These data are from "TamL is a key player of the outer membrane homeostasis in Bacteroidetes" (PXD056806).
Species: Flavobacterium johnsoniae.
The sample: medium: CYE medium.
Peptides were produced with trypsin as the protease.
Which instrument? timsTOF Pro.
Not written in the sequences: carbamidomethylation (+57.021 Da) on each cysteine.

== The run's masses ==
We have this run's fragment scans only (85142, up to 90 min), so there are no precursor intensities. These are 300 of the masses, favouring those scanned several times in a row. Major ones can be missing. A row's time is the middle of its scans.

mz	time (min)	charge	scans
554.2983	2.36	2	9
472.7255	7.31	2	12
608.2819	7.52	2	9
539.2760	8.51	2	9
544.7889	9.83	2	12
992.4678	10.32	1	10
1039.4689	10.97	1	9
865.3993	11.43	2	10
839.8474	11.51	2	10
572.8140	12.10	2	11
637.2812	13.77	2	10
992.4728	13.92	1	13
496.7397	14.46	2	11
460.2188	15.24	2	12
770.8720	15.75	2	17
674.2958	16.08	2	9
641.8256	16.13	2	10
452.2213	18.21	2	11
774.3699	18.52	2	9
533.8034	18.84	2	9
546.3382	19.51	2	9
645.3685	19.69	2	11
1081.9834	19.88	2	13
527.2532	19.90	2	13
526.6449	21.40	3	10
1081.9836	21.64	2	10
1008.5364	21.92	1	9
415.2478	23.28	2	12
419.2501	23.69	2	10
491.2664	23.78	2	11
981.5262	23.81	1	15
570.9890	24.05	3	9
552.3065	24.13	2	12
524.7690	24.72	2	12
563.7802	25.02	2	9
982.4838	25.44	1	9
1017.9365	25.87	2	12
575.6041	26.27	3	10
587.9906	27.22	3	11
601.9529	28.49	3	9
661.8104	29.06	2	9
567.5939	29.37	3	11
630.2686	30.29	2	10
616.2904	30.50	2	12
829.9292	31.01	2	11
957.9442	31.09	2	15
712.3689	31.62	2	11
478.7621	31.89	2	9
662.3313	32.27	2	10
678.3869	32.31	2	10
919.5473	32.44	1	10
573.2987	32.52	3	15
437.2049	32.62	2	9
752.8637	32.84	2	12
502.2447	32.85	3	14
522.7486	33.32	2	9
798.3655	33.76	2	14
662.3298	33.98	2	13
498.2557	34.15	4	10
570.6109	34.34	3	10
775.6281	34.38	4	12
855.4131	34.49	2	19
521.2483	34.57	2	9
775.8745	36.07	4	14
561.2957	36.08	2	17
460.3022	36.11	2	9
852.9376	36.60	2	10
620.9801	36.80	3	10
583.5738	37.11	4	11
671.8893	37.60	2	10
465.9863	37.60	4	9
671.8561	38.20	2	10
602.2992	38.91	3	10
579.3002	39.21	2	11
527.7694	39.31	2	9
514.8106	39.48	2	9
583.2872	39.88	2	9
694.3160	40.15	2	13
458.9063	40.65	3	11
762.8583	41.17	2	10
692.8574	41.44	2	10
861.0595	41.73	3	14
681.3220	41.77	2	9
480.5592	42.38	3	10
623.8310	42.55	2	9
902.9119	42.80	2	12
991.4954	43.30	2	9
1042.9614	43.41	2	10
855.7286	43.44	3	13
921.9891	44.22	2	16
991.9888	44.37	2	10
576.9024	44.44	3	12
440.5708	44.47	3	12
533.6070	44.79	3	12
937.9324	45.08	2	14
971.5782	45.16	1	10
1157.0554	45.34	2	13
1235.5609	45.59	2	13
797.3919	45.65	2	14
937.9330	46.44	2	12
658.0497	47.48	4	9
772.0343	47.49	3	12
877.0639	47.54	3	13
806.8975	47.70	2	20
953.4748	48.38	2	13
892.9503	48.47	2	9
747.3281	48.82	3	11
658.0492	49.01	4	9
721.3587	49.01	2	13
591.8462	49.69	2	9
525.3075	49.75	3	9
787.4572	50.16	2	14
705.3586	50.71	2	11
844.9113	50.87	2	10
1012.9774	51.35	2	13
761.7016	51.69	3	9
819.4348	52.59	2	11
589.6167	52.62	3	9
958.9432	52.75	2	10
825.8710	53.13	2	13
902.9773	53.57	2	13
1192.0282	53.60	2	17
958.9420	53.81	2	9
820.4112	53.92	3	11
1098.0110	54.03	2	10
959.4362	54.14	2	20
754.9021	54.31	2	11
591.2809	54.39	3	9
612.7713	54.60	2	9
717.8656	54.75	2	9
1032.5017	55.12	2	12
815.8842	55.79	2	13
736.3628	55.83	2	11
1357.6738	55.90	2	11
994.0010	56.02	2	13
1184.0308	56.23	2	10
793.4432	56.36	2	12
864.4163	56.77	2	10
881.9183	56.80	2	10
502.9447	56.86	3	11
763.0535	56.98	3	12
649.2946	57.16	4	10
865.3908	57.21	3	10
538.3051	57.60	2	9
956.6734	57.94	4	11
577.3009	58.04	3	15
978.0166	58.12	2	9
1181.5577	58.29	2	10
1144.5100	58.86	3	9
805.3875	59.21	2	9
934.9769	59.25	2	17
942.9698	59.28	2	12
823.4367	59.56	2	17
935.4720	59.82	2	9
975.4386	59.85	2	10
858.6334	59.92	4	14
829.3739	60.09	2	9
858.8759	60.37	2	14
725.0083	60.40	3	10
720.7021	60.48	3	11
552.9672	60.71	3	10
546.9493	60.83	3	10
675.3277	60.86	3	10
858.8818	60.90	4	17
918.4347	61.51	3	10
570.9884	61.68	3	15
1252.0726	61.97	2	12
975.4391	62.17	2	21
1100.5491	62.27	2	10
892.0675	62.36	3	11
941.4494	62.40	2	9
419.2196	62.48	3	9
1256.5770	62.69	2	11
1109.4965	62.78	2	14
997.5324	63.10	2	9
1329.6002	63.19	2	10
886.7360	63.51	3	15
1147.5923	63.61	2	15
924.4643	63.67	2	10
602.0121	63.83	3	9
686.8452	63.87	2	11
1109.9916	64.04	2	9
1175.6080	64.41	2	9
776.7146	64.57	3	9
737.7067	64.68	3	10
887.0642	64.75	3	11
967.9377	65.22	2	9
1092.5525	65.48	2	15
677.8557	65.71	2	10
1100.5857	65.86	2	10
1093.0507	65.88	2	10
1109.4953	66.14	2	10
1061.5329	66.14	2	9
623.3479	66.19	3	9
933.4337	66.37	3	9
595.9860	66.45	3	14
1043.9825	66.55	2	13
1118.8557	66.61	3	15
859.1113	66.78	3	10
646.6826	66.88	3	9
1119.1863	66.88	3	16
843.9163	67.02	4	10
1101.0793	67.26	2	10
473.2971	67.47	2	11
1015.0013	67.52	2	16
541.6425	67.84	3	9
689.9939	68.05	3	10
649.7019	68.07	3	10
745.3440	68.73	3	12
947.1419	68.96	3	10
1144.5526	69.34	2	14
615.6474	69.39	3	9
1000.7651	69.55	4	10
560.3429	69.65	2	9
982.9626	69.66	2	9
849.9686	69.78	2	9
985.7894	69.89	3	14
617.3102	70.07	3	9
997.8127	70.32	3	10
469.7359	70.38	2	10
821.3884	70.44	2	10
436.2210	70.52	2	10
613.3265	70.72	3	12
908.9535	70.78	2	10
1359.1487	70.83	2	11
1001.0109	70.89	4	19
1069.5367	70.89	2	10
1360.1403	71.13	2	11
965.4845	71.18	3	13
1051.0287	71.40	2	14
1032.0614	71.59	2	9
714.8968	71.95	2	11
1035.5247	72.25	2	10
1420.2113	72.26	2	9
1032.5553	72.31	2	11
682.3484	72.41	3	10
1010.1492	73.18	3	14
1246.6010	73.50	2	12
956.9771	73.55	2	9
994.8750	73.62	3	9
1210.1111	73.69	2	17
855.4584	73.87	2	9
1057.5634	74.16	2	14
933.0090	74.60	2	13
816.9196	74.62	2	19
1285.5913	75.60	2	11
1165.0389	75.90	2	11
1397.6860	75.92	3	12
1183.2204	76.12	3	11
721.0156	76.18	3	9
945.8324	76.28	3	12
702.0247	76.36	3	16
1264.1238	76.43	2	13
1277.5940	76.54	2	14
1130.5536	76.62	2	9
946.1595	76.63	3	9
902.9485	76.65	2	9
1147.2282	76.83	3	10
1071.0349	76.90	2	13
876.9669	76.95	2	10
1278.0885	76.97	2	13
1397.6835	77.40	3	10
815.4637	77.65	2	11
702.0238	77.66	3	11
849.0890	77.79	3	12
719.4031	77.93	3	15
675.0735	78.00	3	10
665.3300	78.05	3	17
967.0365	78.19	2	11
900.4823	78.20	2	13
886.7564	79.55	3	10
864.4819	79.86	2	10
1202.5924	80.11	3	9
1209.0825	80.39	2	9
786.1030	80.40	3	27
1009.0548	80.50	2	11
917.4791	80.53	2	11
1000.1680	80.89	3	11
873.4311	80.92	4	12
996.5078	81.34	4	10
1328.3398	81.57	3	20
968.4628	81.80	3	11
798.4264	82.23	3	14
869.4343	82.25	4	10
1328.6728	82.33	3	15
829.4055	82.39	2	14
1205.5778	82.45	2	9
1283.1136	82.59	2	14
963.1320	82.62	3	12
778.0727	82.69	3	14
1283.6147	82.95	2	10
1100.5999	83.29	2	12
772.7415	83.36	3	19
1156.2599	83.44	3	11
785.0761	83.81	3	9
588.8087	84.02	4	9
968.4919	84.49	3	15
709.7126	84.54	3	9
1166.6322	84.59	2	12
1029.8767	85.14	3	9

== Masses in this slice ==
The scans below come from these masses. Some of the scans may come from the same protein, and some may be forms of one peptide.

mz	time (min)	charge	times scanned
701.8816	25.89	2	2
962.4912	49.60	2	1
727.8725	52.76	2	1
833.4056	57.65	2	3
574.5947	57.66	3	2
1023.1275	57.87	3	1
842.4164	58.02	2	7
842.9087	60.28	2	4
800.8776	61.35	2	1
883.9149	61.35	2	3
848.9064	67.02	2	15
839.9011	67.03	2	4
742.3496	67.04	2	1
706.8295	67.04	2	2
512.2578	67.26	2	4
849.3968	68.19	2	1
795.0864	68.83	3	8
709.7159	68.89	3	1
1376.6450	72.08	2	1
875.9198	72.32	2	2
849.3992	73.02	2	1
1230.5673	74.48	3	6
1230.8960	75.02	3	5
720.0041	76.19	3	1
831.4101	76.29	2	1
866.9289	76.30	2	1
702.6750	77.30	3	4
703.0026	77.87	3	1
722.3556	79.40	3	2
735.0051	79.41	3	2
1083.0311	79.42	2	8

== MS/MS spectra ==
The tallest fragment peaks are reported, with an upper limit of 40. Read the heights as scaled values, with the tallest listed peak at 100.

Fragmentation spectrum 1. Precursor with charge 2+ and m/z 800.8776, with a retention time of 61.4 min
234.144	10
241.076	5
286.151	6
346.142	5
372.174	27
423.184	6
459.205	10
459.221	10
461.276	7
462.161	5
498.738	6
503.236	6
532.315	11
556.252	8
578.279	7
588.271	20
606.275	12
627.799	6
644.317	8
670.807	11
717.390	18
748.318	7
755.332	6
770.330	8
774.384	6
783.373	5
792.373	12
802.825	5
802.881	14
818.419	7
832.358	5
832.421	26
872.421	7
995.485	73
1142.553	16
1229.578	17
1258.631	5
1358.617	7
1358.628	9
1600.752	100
Fragment annotation:
m/z 234.144: y2
m/z 372.174: b3
m/z 459.205: b4
m/z 461.276: y4
m/z 532.315: y5
m/z 578.279: a5
m/z 588.271: b5-18
m/z 606.275: b5
m/z 670.807: y12-18(2+)
m/z 717.390: y7
m/z 792.373: p-17(2+)
m/z 832.421: y8
m/z 995.485: y9
m/z 1142.553: y10
m/z 1229.578: y11
m/z 1358.617: y12
m/z 1600.752: p
Peptide matches:
- IEESFYDNAANLSK	99%
Protein: Outer membrane receptor proteins, mostly Fe transport (SAMN05444388_101690, A0A1M5H4G5)

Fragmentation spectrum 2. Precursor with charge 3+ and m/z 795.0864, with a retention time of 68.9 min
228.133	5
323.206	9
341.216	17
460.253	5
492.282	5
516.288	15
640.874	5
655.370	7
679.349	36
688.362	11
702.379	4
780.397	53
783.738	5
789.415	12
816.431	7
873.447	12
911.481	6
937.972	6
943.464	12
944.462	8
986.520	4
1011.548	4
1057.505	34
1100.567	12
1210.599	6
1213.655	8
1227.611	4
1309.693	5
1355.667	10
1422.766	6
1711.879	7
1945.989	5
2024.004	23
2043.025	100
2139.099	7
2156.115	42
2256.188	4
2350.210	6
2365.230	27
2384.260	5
Fragment annotation:
m/z 228.133: b2
m/z 323.206: b3-18
m/z 341.216: b3
m/z 460.253: internal PAYK
m/z 492.282: b5-17
m/z 516.288: y4
m/z 679.349: y5
m/z 688.362: internal PAYKEV
m/z 780.397: y6
m/z 789.415: p-17(3+)
m/z 937.972: y16(2+)
m/z 943.464: y7
m/z 944.462: y7+i
m/z 1011.548: b9-17
m/z 1057.505: y8
m/z 1213.655: b12
m/z 1227.611: y10
m/z 1355.667: y12
m/z 1422.766: b14-18
m/z 1711.879: y15
m/z 1945.989: y17
m/z 2043.025: y18
m/z 2139.099: y19-17
m/z 2156.115: y19
Peptide matches:
- QVLPAYKEVGAGLNYTYNNLR	99%
Protein: Outer membrane receptor proteins, mostly Fe transport (SAMN05444388_101690, A0A1M5H4G5)

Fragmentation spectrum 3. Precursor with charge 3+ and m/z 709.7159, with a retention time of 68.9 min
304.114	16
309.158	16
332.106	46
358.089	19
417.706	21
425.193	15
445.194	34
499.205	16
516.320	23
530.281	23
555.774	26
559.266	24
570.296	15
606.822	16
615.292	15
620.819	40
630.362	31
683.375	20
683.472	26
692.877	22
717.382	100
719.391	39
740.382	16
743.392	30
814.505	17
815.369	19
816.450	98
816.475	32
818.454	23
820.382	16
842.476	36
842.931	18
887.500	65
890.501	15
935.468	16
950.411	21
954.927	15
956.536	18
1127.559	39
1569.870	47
Fragment annotation:
m/z 304.114: a3
m/z 332.106: b3
m/z 445.194: b4
m/z 516.320: y4
m/z 555.774: b11-17(2+)
m/z 615.292: b6
m/z 620.819: b12(2+)
m/z 630.362: y5
m/z 692.877: y13(2+)
m/z 717.382: y6
m/z 740.382: b15-18(2+)
m/z 743.392: b7
m/z 816.450: y7
m/z 887.500: y8
m/z 1127.559: b11
m/z 1569.870: y15
Peptide matches:
- SEDIIGKPASELAVSNDLIR	99%
Protein: histidine kinase (SAMN05444388_11318, A0A1M5U682)

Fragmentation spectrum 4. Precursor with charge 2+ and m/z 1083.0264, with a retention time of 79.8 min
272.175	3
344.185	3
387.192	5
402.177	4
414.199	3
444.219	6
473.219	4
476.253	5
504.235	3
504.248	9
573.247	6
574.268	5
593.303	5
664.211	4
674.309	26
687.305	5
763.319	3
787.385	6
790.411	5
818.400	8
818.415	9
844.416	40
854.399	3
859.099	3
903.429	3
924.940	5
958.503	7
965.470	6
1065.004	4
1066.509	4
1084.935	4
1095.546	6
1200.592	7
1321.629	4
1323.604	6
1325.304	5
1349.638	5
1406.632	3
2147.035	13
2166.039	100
Fragment annotation:
m/z 272.175: y2
m/z 387.192: y3
m/z 414.199: internal NEIG
m/z 444.219: y4
m/z 476.253: a5
m/z 504.248: b5
m/z 674.309: y6
m/z 687.305: b7-18
m/z 787.385: y7
m/z 790.411: a8
m/z 818.400: b8
m/z 844.416: y8
m/z 965.470: b9
m/z 1200.592: y11
m/z 1321.629: b12
Peptide matches:
- FAVDASNLFNEIGLTEGDPR	90%
Protein: Outer membrane receptor proteins, mostly Fe transport (SAMN05444388_101690, A0A1M5H4G5)

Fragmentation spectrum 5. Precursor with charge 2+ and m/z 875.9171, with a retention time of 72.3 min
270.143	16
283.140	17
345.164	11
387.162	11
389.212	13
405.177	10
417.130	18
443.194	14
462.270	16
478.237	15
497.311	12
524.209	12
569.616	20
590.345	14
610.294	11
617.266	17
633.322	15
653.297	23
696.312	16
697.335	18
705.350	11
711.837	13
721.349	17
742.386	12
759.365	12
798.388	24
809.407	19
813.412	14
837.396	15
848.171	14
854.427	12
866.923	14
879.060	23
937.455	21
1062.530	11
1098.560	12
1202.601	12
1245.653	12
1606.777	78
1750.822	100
Fragment annotation:
m/z 387.162: b4-18
m/z 405.177: b4
m/z 653.297: b6
m/z 866.923: p-18(2+)
m/z 1098.560: y10
m/z 1606.777: y14
m/z 1750.822: p
Peptide matches:
- SGPYTFSTLTGTFTDR	60%
Protein: T9SS C-terminal target domain-containing protein (Fjoh_3818, A5FD96), if the peptide is right

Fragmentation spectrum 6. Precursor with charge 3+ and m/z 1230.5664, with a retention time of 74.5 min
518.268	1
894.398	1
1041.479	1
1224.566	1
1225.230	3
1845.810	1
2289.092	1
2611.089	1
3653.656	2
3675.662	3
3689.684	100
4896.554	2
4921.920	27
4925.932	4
Fragment annotation:
m/z 518.268: y5
m/z 894.398: y8
m/z 1041.479: y9
m/z 1224.566: p-18(3+)
m/z 1845.810: y18
m/z 2289.092: b20
m/z 2611.089: y24
m/z 3689.684: p
Peptide matches:
- LNFTFTVQKPEYDNFTGTNADGSTFDFNGNTAR	60%
Protein: Outer membrane receptor proteins, mostly Fe transport (SAMN05444388_101690, A0A1M5H4G5), if the peptide is right

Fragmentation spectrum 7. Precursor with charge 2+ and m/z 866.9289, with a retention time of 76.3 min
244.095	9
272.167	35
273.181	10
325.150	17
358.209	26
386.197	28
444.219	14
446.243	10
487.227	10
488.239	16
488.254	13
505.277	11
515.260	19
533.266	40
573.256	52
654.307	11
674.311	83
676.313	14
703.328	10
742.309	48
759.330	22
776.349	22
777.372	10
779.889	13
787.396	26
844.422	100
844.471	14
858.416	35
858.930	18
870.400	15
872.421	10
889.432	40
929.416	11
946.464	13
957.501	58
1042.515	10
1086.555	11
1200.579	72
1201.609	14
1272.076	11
Relative to scan 4, this peptide measures about 432.19 Da lighter. Recurring here: scan 4's y2, y4, y6, y7, y8 and y11. Shifted by that mass: scan 4's b8 to 386.197 (b4 here), b9 to 533.266 (b5 here), b12 to 889.432 (b8 here).
Fragment annotation:
m/z 272.167: y2
m/z 358.209: a4
m/z 386.197: b4
m/z 444.219: y4
m/z 505.277: a5
m/z 515.260: b5-18
m/z 533.266: b5
m/z 573.256: y5
m/z 674.311: y6
m/z 759.330: b7-17
m/z 776.349: b7
m/z 787.396: y7
m/z 844.422: y8
m/z 858.416: p-17(2+)
m/z 872.421: b8-17
m/z 889.432: b8
m/z 946.464: b9
m/z 957.501: y9
m/z 1042.515: b10-17
m/z 1086.555: y10
m/z 1200.579: y11
Peptide matches:
- ASNLFNEIGLTEGDPR	99%
Protein: Outer membrane receptor proteins, mostly Fe transport (SAMN05444388_101690, A0A1M5H4G5)

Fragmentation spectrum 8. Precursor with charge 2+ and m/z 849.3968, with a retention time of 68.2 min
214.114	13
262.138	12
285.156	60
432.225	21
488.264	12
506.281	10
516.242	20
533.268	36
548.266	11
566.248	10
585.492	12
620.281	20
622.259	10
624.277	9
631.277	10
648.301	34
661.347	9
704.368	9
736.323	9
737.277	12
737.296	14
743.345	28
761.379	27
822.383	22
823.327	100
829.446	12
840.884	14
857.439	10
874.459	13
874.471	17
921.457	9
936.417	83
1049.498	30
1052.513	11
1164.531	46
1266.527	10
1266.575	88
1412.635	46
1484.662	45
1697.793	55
Fragment annotation:
m/z 262.138: y2
m/z 285.156: b3
m/z 432.225: b4
m/z 516.242: b5-17
m/z 533.268: b5
m/z 622.259: y6
m/z 631.277: b6-17
m/z 648.301: b6
m/z 737.296: y7
m/z 761.379: b7
m/z 840.884: p-17(2+)
m/z 857.439: b8-17
m/z 874.471: b8
m/z 1266.575: y12
m/z 1484.662: y14
m/z 1697.793: p
Peptide matches:
- NVAFTDILSDGSSEN[+0.9840]K	95%
Protein: Outer membrane receptor proteins, mostly Fe transport (SAMN05444388_101690, A0A1M5H4G5)

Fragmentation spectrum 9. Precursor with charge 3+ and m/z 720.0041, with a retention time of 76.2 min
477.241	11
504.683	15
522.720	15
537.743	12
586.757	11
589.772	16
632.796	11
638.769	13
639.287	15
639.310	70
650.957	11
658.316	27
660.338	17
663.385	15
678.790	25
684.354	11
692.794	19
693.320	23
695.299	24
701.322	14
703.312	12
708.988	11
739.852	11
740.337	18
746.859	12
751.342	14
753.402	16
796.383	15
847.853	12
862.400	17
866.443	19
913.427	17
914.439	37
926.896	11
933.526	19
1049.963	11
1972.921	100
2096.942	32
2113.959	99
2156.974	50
Fragment annotation:
m/z 477.241: y8(2+)
m/z 639.310: y5
m/z 658.316: y16(3+)
m/z 695.299: b12-17(2+)
m/z 739.852: y12(2+)
m/z 751.342: b13-18(2+)
m/z 796.383: y13(2+)
m/z 866.443: y7
m/z 913.427: y15(2+)
m/z 1972.921: y16
Peptide matches:
- ANFSFICHDLSNLSDYVR	90%
Protein: Threonylcarbamoyl-AMP synthase (BKM63_17730, A0A1J7BPT0)

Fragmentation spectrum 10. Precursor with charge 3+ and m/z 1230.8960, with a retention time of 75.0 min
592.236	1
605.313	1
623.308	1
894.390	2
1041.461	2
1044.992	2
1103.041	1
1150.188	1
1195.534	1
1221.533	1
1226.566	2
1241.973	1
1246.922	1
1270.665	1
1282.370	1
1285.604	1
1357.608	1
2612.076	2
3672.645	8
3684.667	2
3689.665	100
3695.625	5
Fragment annotation:
m/z 605.313: b5-18
m/z 623.308: b5
m/z 894.390: y8
m/z 1041.461: y9
m/z 2612.076: y24
Peptide matches:
- LNFTFTVQKPEYDN[+0.9840]FTGTNADGSTFDFNGNTAR	15%
- LNFTFTVQKPEYDNFTGTN[+0.9840]ADGSTFDFNGNTAR	15%
- LNFTFTVQKPEYDNFTGTNADGSTFDFN[+0.9840]GNTAR	10%
- LNFTFTVQKPEYDNFTGTNADGSTFDFNGNTAR selected as M+1	5%
Protein: Outer membrane receptor proteins, mostly Fe transport (SAMN05444388_101690, A0A1M5H4G5), if the peptide is right

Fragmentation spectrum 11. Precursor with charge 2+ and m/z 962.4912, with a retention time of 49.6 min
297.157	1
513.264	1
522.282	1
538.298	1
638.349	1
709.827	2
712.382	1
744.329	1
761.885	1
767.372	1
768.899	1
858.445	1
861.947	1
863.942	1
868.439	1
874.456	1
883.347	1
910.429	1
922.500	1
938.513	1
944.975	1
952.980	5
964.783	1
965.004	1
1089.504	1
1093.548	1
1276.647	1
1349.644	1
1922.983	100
Fragment annotation: no ion series assigned
Peptide matches: not identified

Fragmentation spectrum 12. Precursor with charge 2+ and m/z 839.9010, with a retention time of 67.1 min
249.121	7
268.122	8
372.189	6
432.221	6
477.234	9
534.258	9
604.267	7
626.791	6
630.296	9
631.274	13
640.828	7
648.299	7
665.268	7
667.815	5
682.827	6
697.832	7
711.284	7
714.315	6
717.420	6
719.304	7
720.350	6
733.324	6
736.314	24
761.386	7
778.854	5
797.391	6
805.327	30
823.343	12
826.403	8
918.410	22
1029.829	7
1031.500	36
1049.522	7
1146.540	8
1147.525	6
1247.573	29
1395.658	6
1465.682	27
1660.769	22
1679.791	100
Fragment annotation: no ion series assigned
Peptide matches: none found

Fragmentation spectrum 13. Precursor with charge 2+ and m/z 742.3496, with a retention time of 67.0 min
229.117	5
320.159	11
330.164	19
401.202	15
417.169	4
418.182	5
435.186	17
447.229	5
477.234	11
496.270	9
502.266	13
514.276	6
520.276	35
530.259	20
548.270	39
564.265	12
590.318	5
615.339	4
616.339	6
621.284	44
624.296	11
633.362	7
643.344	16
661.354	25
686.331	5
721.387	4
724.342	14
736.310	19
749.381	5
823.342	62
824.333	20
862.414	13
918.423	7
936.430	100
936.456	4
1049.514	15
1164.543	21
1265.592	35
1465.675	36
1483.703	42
Fragment annotation:
m/z 229.117: internal DI
m/z 320.159: b3
m/z 330.164: internal TDI
m/z 417.169: b4-18
m/z 435.186: b4
m/z 477.234: y4
m/z 520.276: a5
m/z 530.259: b5-18
m/z 548.270: b5
m/z 564.265: y5
m/z 621.284: y6
m/z 624.296: y12-18(2+)
m/z 633.362: a6
m/z 643.344: b6-18
m/z 661.354: b6
m/z 736.310: y7
m/z 823.342: y8
m/z 918.423: y9-18
m/z 936.430: y9
m/z 1049.514: y10
m/z 1164.543: y11
m/z 1265.592: y12
Peptide matches:
- AFTDILSDGSSENK	99%
Protein: Outer membrane receptor proteins, mostly Fe transport (SAMN05444388_101690, A0A1M5H4G5)

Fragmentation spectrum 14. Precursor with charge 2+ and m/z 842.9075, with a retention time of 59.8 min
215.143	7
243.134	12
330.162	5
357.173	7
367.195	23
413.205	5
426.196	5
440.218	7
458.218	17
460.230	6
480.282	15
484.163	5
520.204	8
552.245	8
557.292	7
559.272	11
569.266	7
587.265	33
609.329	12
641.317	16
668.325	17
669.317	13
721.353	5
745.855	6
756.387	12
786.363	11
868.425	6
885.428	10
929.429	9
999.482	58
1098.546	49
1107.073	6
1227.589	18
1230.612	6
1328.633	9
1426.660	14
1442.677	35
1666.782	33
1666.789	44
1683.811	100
Fragment annotation:
m/z 215.143: a2
m/z 243.134: b2
m/z 357.173: b3
m/z 367.195: y3
m/z 440.218: b4-18
m/z 458.218: b4
m/z 480.282: y4
m/z 520.204: internal NQ[+0.9840]FE
m/z 559.272: a5
m/z 569.266: b5-18
m/z 587.265: b5
m/z 609.329: y5
m/z 668.325: b6-18
m/z 669.317: b6-17
m/z 756.387: y6
m/z 786.363: y13(2+)
m/z 868.425: y7-17
m/z 885.428: y7
m/z 929.429: b8
m/z 999.482: y8
m/z 1098.546: y9
m/z 1227.589: y10
m/z 1328.633: y11
m/z 1442.677: y12
Peptide matches:
- LENTEVNQ[+0.9840]FELGYK	90%
- LENTEVN[+0.9840]QFELGYK	5%
Localization is not certain.
Protein: Outer membrane receptor proteins, mostly Fe transport (SAMN05444388_101690, A0A1M5H4G5)

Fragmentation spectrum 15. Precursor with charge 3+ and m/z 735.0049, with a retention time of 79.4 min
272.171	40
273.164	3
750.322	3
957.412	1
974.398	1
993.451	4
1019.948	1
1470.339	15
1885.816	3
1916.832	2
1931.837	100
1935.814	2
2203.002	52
Fragment annotation: no ion series assigned
Peptide matches: no confident match

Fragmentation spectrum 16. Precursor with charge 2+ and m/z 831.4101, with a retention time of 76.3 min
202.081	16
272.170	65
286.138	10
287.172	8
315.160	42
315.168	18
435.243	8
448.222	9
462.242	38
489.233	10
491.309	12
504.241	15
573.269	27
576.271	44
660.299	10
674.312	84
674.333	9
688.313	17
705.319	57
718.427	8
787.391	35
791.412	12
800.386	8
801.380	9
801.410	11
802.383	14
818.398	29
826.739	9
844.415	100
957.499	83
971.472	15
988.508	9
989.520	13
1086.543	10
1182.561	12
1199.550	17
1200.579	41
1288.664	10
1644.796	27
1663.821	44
Compared with scan 7, the neutral mass is about 71.04 Da lighter. Recurring here: scan 7's y2, y5, y6, y7, y8, y9, y10 and y11. Shifted by that mass: that scan's b4 to 315.168 (b3 here), b7 to 705.319 (b6 here), b8 to 818.398 (b7 here).
Fragment annotation:
m/z 202.081: b2
m/z 272.170: y2
m/z 287.172: a3
m/z 315.168: b3
m/z 462.242: b4
m/z 504.241: internal LFNE
m/z 573.269: y5
m/z 576.271: b5
m/z 674.312: y6
m/z 674.333: y12(2+)
m/z 705.319: b6
m/z 787.391: y7
m/z 800.386: b7-18
m/z 801.380: b7-17
m/z 818.398: b7
m/z 844.415: y8
m/z 957.499: y9
m/z 971.472: b9-17
m/z 988.508: b9
m/z 1086.543: y10
m/z 1182.561: y11-18
m/z 1200.579: y11
Peptide matches:
- SNLFNEIGLTEGDPR	99%
Protein: Outer membrane receptor proteins, mostly Fe transport (SAMN05444388_101690, A0A1M5H4G5)

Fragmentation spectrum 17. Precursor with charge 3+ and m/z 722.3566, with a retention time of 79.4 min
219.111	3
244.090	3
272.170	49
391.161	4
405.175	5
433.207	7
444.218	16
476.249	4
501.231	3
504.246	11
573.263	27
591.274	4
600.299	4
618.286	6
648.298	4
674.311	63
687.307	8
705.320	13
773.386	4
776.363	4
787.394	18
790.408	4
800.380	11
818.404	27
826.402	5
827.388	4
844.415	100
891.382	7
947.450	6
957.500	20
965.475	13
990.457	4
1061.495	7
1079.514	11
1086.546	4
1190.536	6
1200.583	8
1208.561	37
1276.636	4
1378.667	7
The same neutral mass as scan 4, at another charge and at about the same time. Recurring here: scan 4's b8, b9, y2, y4, y6, y7, y8 and y11.
Fragment annotation:
m/z 219.111: b2
m/z 272.170: y2
m/z 391.161: internal FNE
m/z 433.207: b4
m/z 444.218: y4
m/z 476.249: a5
m/z 504.246: b5
m/z 573.263: y5
m/z 591.274: b6
m/z 674.311: y6
m/z 687.307: b7-18
m/z 705.320: b7
m/z 787.394: y7
m/z 790.408: a8
m/z 818.404: b8
m/z 826.402: y8-18
m/z 827.388: y8-17
m/z 844.415: y8
m/z 957.500: y9
m/z 965.475: b9
m/z 1061.495: b10-18
m/z 1079.514: b10
m/z 1086.546: y10
m/z 1190.536: b11-18
m/z 1200.583: y11
m/z 1208.561: b11
m/z 1378.667: b13
Peptide matches:
- FAVDASNLFNEIGLTEGDPR	99%
Protein: Outer membrane receptor proteins, mostly Fe transport (SAMN05444388_101690, A0A1M5H4G5)

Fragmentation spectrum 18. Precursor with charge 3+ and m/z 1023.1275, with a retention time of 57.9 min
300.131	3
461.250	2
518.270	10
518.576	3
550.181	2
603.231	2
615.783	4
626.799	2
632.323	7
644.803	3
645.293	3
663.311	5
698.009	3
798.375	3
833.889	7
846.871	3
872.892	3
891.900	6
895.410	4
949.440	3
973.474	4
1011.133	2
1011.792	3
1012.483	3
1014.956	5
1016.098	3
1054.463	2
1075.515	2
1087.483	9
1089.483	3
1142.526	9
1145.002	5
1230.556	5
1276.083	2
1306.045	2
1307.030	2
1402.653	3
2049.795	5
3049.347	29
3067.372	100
Fragment annotation:
m/z 461.250: y4
m/z 518.270: y5
m/z 632.323: y6
m/z 798.375: b14(2+)
m/z 833.889: b15(2+)
m/z 872.892: y17(2+)
m/z 1075.515: b9
m/z 1087.483: b20(2+)
m/z 1142.526: y10
m/z 1145.002: b21(2+)
m/z 1306.045: y24(2+)
m/z 3067.372: p
Peptide matches:
- TVQKPEYDNFTGTNADGSTFDFNGNTAR	90%
Protein: Outer membrane receptor proteins, mostly Fe transport (SAMN05444388_101690, A0A1M5H4G5)

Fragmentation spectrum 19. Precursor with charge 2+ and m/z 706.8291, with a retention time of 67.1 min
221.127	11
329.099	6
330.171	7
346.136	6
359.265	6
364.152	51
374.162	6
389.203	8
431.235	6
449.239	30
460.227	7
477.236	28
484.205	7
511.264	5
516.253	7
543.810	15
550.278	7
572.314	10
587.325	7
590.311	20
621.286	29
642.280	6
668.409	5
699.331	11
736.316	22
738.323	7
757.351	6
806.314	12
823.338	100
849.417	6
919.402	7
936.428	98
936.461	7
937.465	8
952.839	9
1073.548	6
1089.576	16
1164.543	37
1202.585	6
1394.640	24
Relative to scan 13, the neutral mass is about 71.04 Da lighter. Recurring here: scan 13's y6, y7, y8 and y11. Shifted by that mass: scan 13's b4 to 364.152 (b3 here), b5 to 477.236 (b4 here).
Fragment annotation:
m/z 221.127: a2
m/z 346.136: b3-18
m/z 364.152: b3
m/z 449.239: a4
m/z 477.236: b4
m/z 516.253: y10-18(2+)
m/z 572.314: b5-18
m/z 621.286: y6
m/z 736.316: y7
m/z 806.314: y8-17
m/z 823.338: y8
m/z 919.402: y9-17
m/z 936.428: b9
m/z 1164.543: y11
Peptide matches:
- FTDILSDGSSENK	99%
Protein: Outer membrane receptor proteins, mostly Fe transport (SAMN05444388_101690, A0A1M5H4G5)

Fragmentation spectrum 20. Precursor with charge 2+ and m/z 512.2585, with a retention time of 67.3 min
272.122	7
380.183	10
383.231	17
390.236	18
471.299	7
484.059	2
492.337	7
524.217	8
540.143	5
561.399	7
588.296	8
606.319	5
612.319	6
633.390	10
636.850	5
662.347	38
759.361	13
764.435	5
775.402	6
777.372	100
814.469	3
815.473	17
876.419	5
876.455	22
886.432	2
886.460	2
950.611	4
Fragment annotation:
m/z 380.183: y6-18(2+)
m/z 662.347: y5
m/z 759.361: y6-18
m/z 777.372: y6
m/z 876.455: y7
Peptide matches:
- FVDWLDTK	90%
Protein: MFS transporter (BKM63_20860, A0A1J7BMC5)

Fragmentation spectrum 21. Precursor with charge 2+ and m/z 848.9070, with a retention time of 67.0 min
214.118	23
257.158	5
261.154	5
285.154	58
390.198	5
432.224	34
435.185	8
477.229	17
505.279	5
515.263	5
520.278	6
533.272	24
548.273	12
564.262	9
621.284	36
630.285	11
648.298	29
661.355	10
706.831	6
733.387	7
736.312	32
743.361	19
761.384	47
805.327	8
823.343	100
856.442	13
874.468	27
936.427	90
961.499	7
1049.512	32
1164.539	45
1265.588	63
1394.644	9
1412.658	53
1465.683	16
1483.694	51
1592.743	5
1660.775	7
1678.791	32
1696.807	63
Compared with scan 8, the neutral mass is about 0.98 Da lighter. Shared peaks include that scan's b3, b4, b5, b6, b7 and b8. Shifted by that mass: that scan's y2 to 261.154, y6 to 621.284, y7 to 736.312, y12 to 1265.588, y14 to 1483.694.
Fragment annotation:
m/z 214.118: b2
m/z 257.158: a3
m/z 261.154: y2
m/z 285.154: b3
m/z 390.198: y3
m/z 432.224: b4
m/z 435.185: internal AFTD
m/z 477.229: y4
m/z 505.279: a5
m/z 515.263: b5-18
m/z 533.272: b5
m/z 564.262: y5
m/z 621.284: y6
m/z 630.285: b6-18
m/z 648.298: b6
m/z 706.831: y13(2+)
m/z 733.387: a7
m/z 736.312: y7
m/z 761.384: b7
m/z 805.327: y8-18
m/z 823.343: y8
m/z 874.468: b8
m/z 936.427: y9
m/z 961.499: b9
m/z 1049.512: y10
m/z 1164.539: y11
m/z 1265.588: y12
m/z 1394.644: y13-18
m/z 1412.658: y13
m/z 1465.683: y14-18
m/z 1483.694: y14
m/z 1696.807: p
Peptide matches:
- NVAFTDILSDGSSENK	99%
Protein: Outer membrane receptor proteins, mostly Fe transport (SAMN05444388_101690, A0A1M5H4G5)

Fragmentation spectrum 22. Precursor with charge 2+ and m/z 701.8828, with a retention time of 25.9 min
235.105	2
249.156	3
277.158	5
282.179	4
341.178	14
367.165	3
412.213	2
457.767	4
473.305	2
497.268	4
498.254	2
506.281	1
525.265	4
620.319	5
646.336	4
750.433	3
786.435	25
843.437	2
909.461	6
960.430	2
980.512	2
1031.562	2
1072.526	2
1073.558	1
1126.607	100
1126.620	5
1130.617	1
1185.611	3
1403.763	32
Fragment annotation:
m/z 249.156: a2
m/z 277.158: b2
m/z 341.178: internal PDK
m/z 457.767: y9(2+)
m/z 473.305: y5
m/z 506.281: y10-18(2+)
m/z 525.265: internal PDKPS
m/z 620.319: b12-17(2+)
m/z 786.435: y8
m/z 1072.526: b10
m/z 1126.607: y11
m/z 1185.611: b11
Peptide matches:
- IYPDKPSEAAIAK	99%
Protein: Threonylcarbamoyl-AMP synthase (BKM63_17730, A0A1J7BPT0)

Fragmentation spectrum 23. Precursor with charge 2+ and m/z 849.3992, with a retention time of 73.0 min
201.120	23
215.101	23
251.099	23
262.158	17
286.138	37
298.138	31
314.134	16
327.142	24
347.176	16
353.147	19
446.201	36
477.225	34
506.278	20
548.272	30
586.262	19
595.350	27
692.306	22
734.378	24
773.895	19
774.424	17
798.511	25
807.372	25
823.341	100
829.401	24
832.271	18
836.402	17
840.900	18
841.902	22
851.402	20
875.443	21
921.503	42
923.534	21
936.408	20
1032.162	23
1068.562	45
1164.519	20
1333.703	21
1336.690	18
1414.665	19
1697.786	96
Compared with scan 21, this peptide measures about 0.98 Da heavier. Recurring here: that scan's y4, y8, y9 and y11. Shifted by that mass: that scan's b2 to 215.101, b3 to 286.138, b8 to 875.443.
Fragment annotation:
m/z 215.101: b2
m/z 286.138: b3
m/z 477.225: y4
m/z 823.341: y8
m/z 875.443: b8
m/z 936.408: y9
m/z 1164.519: y11
Peptide matches:
- N[+0.9840]VAFTDILSDGSSENK	85%
Protein: Outer membrane receptor proteins, mostly Fe transport (SAMN05444388_101690, A0A1M5H4G5)

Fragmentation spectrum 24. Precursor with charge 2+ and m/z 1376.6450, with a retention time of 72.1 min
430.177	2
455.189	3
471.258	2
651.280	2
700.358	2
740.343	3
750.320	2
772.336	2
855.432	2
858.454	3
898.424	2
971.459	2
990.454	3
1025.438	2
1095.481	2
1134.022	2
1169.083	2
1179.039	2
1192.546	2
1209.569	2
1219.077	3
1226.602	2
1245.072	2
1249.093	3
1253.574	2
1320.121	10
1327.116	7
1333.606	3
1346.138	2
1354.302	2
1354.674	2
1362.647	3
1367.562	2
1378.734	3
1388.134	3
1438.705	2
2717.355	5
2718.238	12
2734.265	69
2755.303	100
Fragment annotation: no ion series assigned
Peptide matches: unidentified

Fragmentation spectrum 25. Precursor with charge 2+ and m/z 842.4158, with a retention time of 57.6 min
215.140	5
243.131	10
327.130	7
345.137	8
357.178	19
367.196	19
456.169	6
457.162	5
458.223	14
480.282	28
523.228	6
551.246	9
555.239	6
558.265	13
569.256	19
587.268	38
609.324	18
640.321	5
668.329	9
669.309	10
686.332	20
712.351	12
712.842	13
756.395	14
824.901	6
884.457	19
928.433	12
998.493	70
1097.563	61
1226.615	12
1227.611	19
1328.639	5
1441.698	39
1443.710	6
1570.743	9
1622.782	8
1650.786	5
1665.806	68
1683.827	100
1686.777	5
Relative to scan 14, the neutral mass is about 0.98 Da lighter. The peaks in common include that scan's b2, b3, b4, b5, y3, y4, y5 and y6. Shifted by that mass: scan 14's b8 to 928.433, y7 to 884.457, y8 to 998.493, y9 to 1097.563, y10 to 1226.615.
Fragment annotation:
m/z 215.140: a2
m/z 243.131: b2
m/z 357.178: b3
m/z 367.196: y3
m/z 458.223: b4
m/z 480.282: y4
m/z 569.256: b5-18
m/z 587.268: b5
m/z 609.324: y5
m/z 668.329: b6-18
m/z 669.309: b6-17
m/z 686.332: b6
m/z 712.351: y12-18(2+)
m/z 712.842: y12-17(2+)
m/z 756.395: y6
m/z 884.457: y7
m/z 928.433: b8
m/z 998.493: y8
m/z 1097.563: y9
m/z 1226.615: y10
m/z 1441.698: y12
m/z 1570.743: y13
m/z 1683.827: p
Peptide matches:
- LENTEVNQFELGYK	99%
Protein: Outer membrane receptor proteins, mostly Fe transport (SAMN05444388_101690, A0A1M5H4G5)

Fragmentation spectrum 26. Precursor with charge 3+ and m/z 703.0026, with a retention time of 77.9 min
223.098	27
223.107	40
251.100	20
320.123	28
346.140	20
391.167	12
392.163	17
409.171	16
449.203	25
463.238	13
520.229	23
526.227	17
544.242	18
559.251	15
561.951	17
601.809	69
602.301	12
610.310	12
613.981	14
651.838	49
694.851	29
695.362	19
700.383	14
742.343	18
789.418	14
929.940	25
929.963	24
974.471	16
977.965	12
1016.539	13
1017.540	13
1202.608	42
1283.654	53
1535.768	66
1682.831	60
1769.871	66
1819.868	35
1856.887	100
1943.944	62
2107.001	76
Fragment annotation:
m/z 223.107: a2
m/z 251.100: b2
m/z 320.123: b3-18
m/z 409.171: internal SSSF
m/z 449.203: internal FSVN[+0.9840]
m/z 601.809: y10(2+)
m/z 694.851: y12(2+)
m/z 789.418: y6
m/z 1016.539: y8
m/z 1017.540: y8+i
m/z 1202.608: y10
m/z 1535.768: y13
m/z 1682.831: y14
m/z 1769.871: y15
m/z 1856.887: y16
m/z 1943.944: y17
m/z 2107.001: p
Peptide matches:
- YSSSFFSVN[+0.9840]ANLFHMNLK	90%
Protein: Outer membrane receptor proteins, mostly Fe transport (SAMN05444388_101690, A0A1M5H4G5)

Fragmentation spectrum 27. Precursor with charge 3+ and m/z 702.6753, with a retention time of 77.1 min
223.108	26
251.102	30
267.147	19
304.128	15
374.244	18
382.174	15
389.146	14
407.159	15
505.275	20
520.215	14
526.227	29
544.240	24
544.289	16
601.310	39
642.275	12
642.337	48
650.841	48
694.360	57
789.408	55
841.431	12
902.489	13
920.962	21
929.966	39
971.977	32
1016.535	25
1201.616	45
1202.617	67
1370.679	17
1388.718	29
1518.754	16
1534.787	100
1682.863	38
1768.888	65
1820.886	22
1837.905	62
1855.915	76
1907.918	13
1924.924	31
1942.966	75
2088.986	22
Compared with scan 26, the neutral mass is about 0.98 Da lighter. Recurring here: scan 26's b2, y6 and y8. Shifted by that mass, divided by the ion's charge: scan 26's y10 to 1201.616, y10(2+) to 601.310, y12(2+) to 694.360, y13 to 1534.787, y15 to 1768.888.
Fragment annotation:
m/z 223.108: a2
m/z 251.102: b2
m/z 374.244: y3
m/z 382.174: internal SFF
m/z 407.159: b4-18
m/z 505.275: y4
m/z 544.289: y9(2+)
m/z 601.310: y10(2+)
m/z 642.337: y5
m/z 650.841: y11(2+)
m/z 694.360: y12(2+)
m/z 789.408: y6
m/z 841.431: y14(2+)
m/z 902.489: y7
m/z 971.977: y17(2+)
m/z 1016.535: y8
m/z 1201.616: y10
m/z 1202.617: y10+i
m/z 1370.679: y12-17
m/z 1534.787: y13
m/z 1768.888: y15
m/z 1837.905: y16-18
m/z 1855.915: y16
m/z 1924.924: y17-18
m/z 1942.966: y17
Peptide matches:
- YSSSFFSVNANLFHMNLK	99%
Protein: Outer membrane receptor proteins, mostly Fe transport (SAMN05444388_101690, A0A1M5H4G5)

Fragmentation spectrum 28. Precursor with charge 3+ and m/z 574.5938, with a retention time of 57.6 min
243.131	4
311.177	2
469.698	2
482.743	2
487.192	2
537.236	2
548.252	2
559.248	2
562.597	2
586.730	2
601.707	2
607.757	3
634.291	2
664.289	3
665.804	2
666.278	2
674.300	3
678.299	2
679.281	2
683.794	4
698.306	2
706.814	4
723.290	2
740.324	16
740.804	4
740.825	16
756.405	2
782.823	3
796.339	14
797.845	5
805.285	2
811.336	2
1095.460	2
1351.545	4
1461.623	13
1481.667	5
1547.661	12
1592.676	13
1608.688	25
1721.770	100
Fragment annotation: no ion series assigned
Peptide matches: unknown

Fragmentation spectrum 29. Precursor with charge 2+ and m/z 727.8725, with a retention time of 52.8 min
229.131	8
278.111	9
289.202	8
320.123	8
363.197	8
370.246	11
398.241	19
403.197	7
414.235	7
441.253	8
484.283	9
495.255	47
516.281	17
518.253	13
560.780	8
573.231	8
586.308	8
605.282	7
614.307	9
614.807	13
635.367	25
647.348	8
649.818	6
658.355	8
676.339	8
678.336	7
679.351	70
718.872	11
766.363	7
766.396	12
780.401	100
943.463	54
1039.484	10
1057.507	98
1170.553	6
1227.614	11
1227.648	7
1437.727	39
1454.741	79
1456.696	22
Compared with scan 2, this peptide measures about 928.51 Da lighter. The peaks in common include scan 2's y4, y5, y6, y7, y8 and y10.
Fragment annotation:
m/z 278.111: internal NY
m/z 370.246: a5
m/z 398.241: b5
m/z 495.255: b6-17
m/z 516.281: y4
m/z 614.307: y10(2+)
m/z 614.807: y10(2+)+i
m/z 649.818: y11(2+)
m/z 678.336: y12(2+)
m/z 679.351: y5
m/z 718.872: p-18(2+)
m/z 780.401: y6
m/z 943.463: y7
m/z 1039.484: y8-18
m/z 1057.507: y8
m/z 1227.614: y10
m/z 1454.741: p
Peptide matches:
- VGAGLNYTYNNLR	99%
Protein: Outer membrane receptor proteins, mostly Fe transport (SAMN05444388_101690, A0A1M5H4G5)

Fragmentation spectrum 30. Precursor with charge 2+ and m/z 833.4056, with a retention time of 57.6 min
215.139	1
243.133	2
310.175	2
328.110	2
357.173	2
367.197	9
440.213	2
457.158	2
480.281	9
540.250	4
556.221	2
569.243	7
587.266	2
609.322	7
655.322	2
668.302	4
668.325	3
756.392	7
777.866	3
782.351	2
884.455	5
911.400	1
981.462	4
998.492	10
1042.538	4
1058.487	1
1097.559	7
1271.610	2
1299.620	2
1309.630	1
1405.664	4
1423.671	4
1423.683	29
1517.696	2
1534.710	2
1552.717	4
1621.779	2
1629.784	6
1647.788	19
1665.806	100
Compared with scan 25, the neutral mass is about 18.02 Da lighter. Recurring here: that scan's b3, y3, y4, y5, y6, y7, y8 and y9. Shifted by that mass: scan 25's b4 to 440.213, b6 to 668.325, y12 to 1423.683, y13 to 1552.717.
Fragment annotation:
m/z 215.139: a2
m/z 243.133: b2
m/z 310.175: y2
m/z 357.173: b3
m/z 367.197: y3
m/z 440.213: b4
m/z 480.281: y4
m/z 609.322: y5
m/z 655.322: y11(2+)
m/z 668.325: b6
m/z 756.392: y6
m/z 884.455: y7
m/z 981.462: y8-17
m/z 998.492: y8
m/z 1097.559: y9
m/z 1299.620: b11
m/z 1309.630: y11
m/z 1405.664: y12-18
m/z 1423.683: y12
m/z 1534.710: y13-18
m/z 1552.717: y13
m/z 1665.806: p
Peptide matches:
- LENT[-18.0106]EVNQFELGYK	65%
- LENTE[-18.0106]VNQFELGYK	25%
Localization is not certain.
Protein: Outer membrane receptor proteins, mostly Fe transport (SAMN05444388_101690, A0A1M5H4G5)

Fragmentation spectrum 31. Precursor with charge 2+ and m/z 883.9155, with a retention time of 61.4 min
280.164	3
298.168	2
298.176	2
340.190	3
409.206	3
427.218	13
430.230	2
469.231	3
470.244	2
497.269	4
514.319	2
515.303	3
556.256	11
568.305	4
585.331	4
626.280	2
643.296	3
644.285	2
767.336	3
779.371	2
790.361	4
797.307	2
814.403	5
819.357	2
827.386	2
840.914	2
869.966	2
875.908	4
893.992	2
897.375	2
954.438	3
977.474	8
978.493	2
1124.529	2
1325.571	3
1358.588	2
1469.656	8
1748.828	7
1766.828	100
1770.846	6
Fragment annotation:
m/z 280.164: b3-18
m/z 298.176: b3
m/z 409.206: b4-18
m/z 427.218: b4
m/z 469.231: internal PIEE
m/z 497.269: y5-17
m/z 556.256: b5
m/z 568.305: y6-17
m/z 585.331: y6
m/z 643.296: b6
m/z 790.361: b7
m/z 814.403: y8
m/z 977.474: y9
m/z 1124.529: y10
m/z 1469.656: y13
m/z 1766.828: p
Peptide matches:
- SPIEESFYDNAANLS[-18.0106]K	35%
Protein: Outer membrane receptor proteins, mostly Fe transport (SAMN05444388_101690, A0A1M5H4G5), if the peptide is right

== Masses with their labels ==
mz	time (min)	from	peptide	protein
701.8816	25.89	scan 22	IYPDKPSEAAIAK	Threonylcarbamoyl-AMP synthase (A0A1J7BPT0)
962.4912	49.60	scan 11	unknown	-
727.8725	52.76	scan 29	VGAGLNYTYNNLR	Outer membrane receptor proteins, mostly Fe transport (A0A1M5H4G5)
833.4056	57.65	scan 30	LENT[-18.0106]EVNQFELGYK (site uncertain)	Outer membrane receptor proteins, mostly Fe transport (A0A1M5H4G5)
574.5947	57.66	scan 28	unknown	-
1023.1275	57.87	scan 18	TVQKPEYDNFTGTNADGSTFDFNGNTAR	Outer membrane receptor proteins, mostly Fe transport (A0A1M5H4G5)
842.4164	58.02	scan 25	LENTEVNQFELGYK	Outer membrane receptor proteins, mostly Fe transport (A0A1M5H4G5)
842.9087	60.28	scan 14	LENTEVNQ[+0.9840]FELGYK (site uncertain)	Outer membrane receptor proteins, mostly Fe transport (A0A1M5H4G5)
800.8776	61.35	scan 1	IEESFYDNAANLSK	Outer membrane receptor proteins, mostly Fe transport (A0A1M5H4G5)
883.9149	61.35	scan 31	SPIEESFYDNAANLS[-18.0106]K (only a guess)	Outer membrane receptor proteins, mostly Fe transport (A0A1M5H4G5), if the peptide is right
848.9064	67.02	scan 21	NVAFTDILSDGSSENK	Outer membrane receptor proteins, mostly Fe transport (A0A1M5H4G5)
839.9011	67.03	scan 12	unknown	-
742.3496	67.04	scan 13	AFTDILSDGSSENK	Outer membrane receptor proteins, mostly Fe transport (A0A1M5H4G5)
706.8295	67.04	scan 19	FTDILSDGSSENK	Outer membrane receptor proteins, mostly Fe transport (A0A1M5H4G5)
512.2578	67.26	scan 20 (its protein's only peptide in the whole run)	FVDWLDTK	MFS transporter (A0A1J7BMC5) (rests on one peptide)
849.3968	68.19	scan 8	NVAFTDILSDGSSEN[+0.9840]K	Outer membrane receptor proteins, mostly Fe transport (A0A1M5H4G5)
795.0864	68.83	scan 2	QVLPAYKEVGAGLNYTYNNLR	Outer membrane receptor proteins, mostly Fe transport (A0A1M5H4G5)
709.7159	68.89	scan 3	SEDIIGKPASELAVSNDLIR	histidine kinase (A0A1M5U682)
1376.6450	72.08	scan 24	unknown	-
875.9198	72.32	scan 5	SGPYTFSTLTGTFTDR (uncertain)	T9SS C-terminal target domain-containing protein (A5FD96), if the peptide is right
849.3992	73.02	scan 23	N[+0.9840]VAFTDILSDGSSENK	Outer membrane receptor proteins, mostly Fe transport (A0A1M5H4G5)
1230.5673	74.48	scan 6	LNFTFTVQKPEYDNFTGTNADGSTFDFNGNTAR (uncertain)	Outer membrane receptor proteins, mostly Fe transport (A0A1M5H4G5), if the peptide is right
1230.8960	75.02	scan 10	LNFTFTVQKPEYDN[+0.9840]FTGTNADGSTFDFNGNTAR (only a guess)	Outer membrane receptor proteins, mostly Fe transport (A0A1M5H4G5), if the peptide is right
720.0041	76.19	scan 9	ANFSFICHDLSNLSDYVR	Threonylcarbamoyl-AMP synthase (A0A1J7BPT0)
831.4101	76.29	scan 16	SNLFNEIGLTEGDPR	Outer membrane receptor proteins, mostly Fe transport (A0A1M5H4G5)
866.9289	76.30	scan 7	ASNLFNEIGLTEGDPR	Outer membrane receptor proteins, mostly Fe transport (A0A1M5H4G5)
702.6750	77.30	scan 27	YSSSFFSVNANLFHMNLK	Outer membrane receptor proteins, mostly Fe transport (A0A1M5H4G5)
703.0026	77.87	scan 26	YSSSFFSVN[+0.9840]ANLFHMNLK	Outer membrane receptor proteins, mostly Fe transport (A0A1M5H4G5)
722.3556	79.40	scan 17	FAVDASNLFNEIGLTEGDPR	Outer membrane receptor proteins, mostly Fe transport (A0A1M5H4G5)
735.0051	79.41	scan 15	unknown	-
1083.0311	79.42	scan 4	FAVDASNLFNEIGLTEGDPR	Outer membrane receptor proteins, mostly Fe transport (A0A1M5H4G5)

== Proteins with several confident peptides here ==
- Scans 1, 2, 4, 7, 8, 13, 14, 16, 17, 18, 19, 21, 23, 25, 26, 27, 29 and 30: 12 peptides of Outer membrane receptor proteins, mostly Fe transport (SAMN05444388_101690, A0A1M5H4G5). These scans cover residues 657-718, 745-772 and 811-851 of its 879 residues. Scans 6, 10 and 31 may belong here too.
- Scans 9 and 22: 2 peptides of Threonylcarbamoyl-AMP synthase (BKM63_17730, A0A1J7BPT0). These scans cover residues 7-19 and 64-81 of its 206 residues.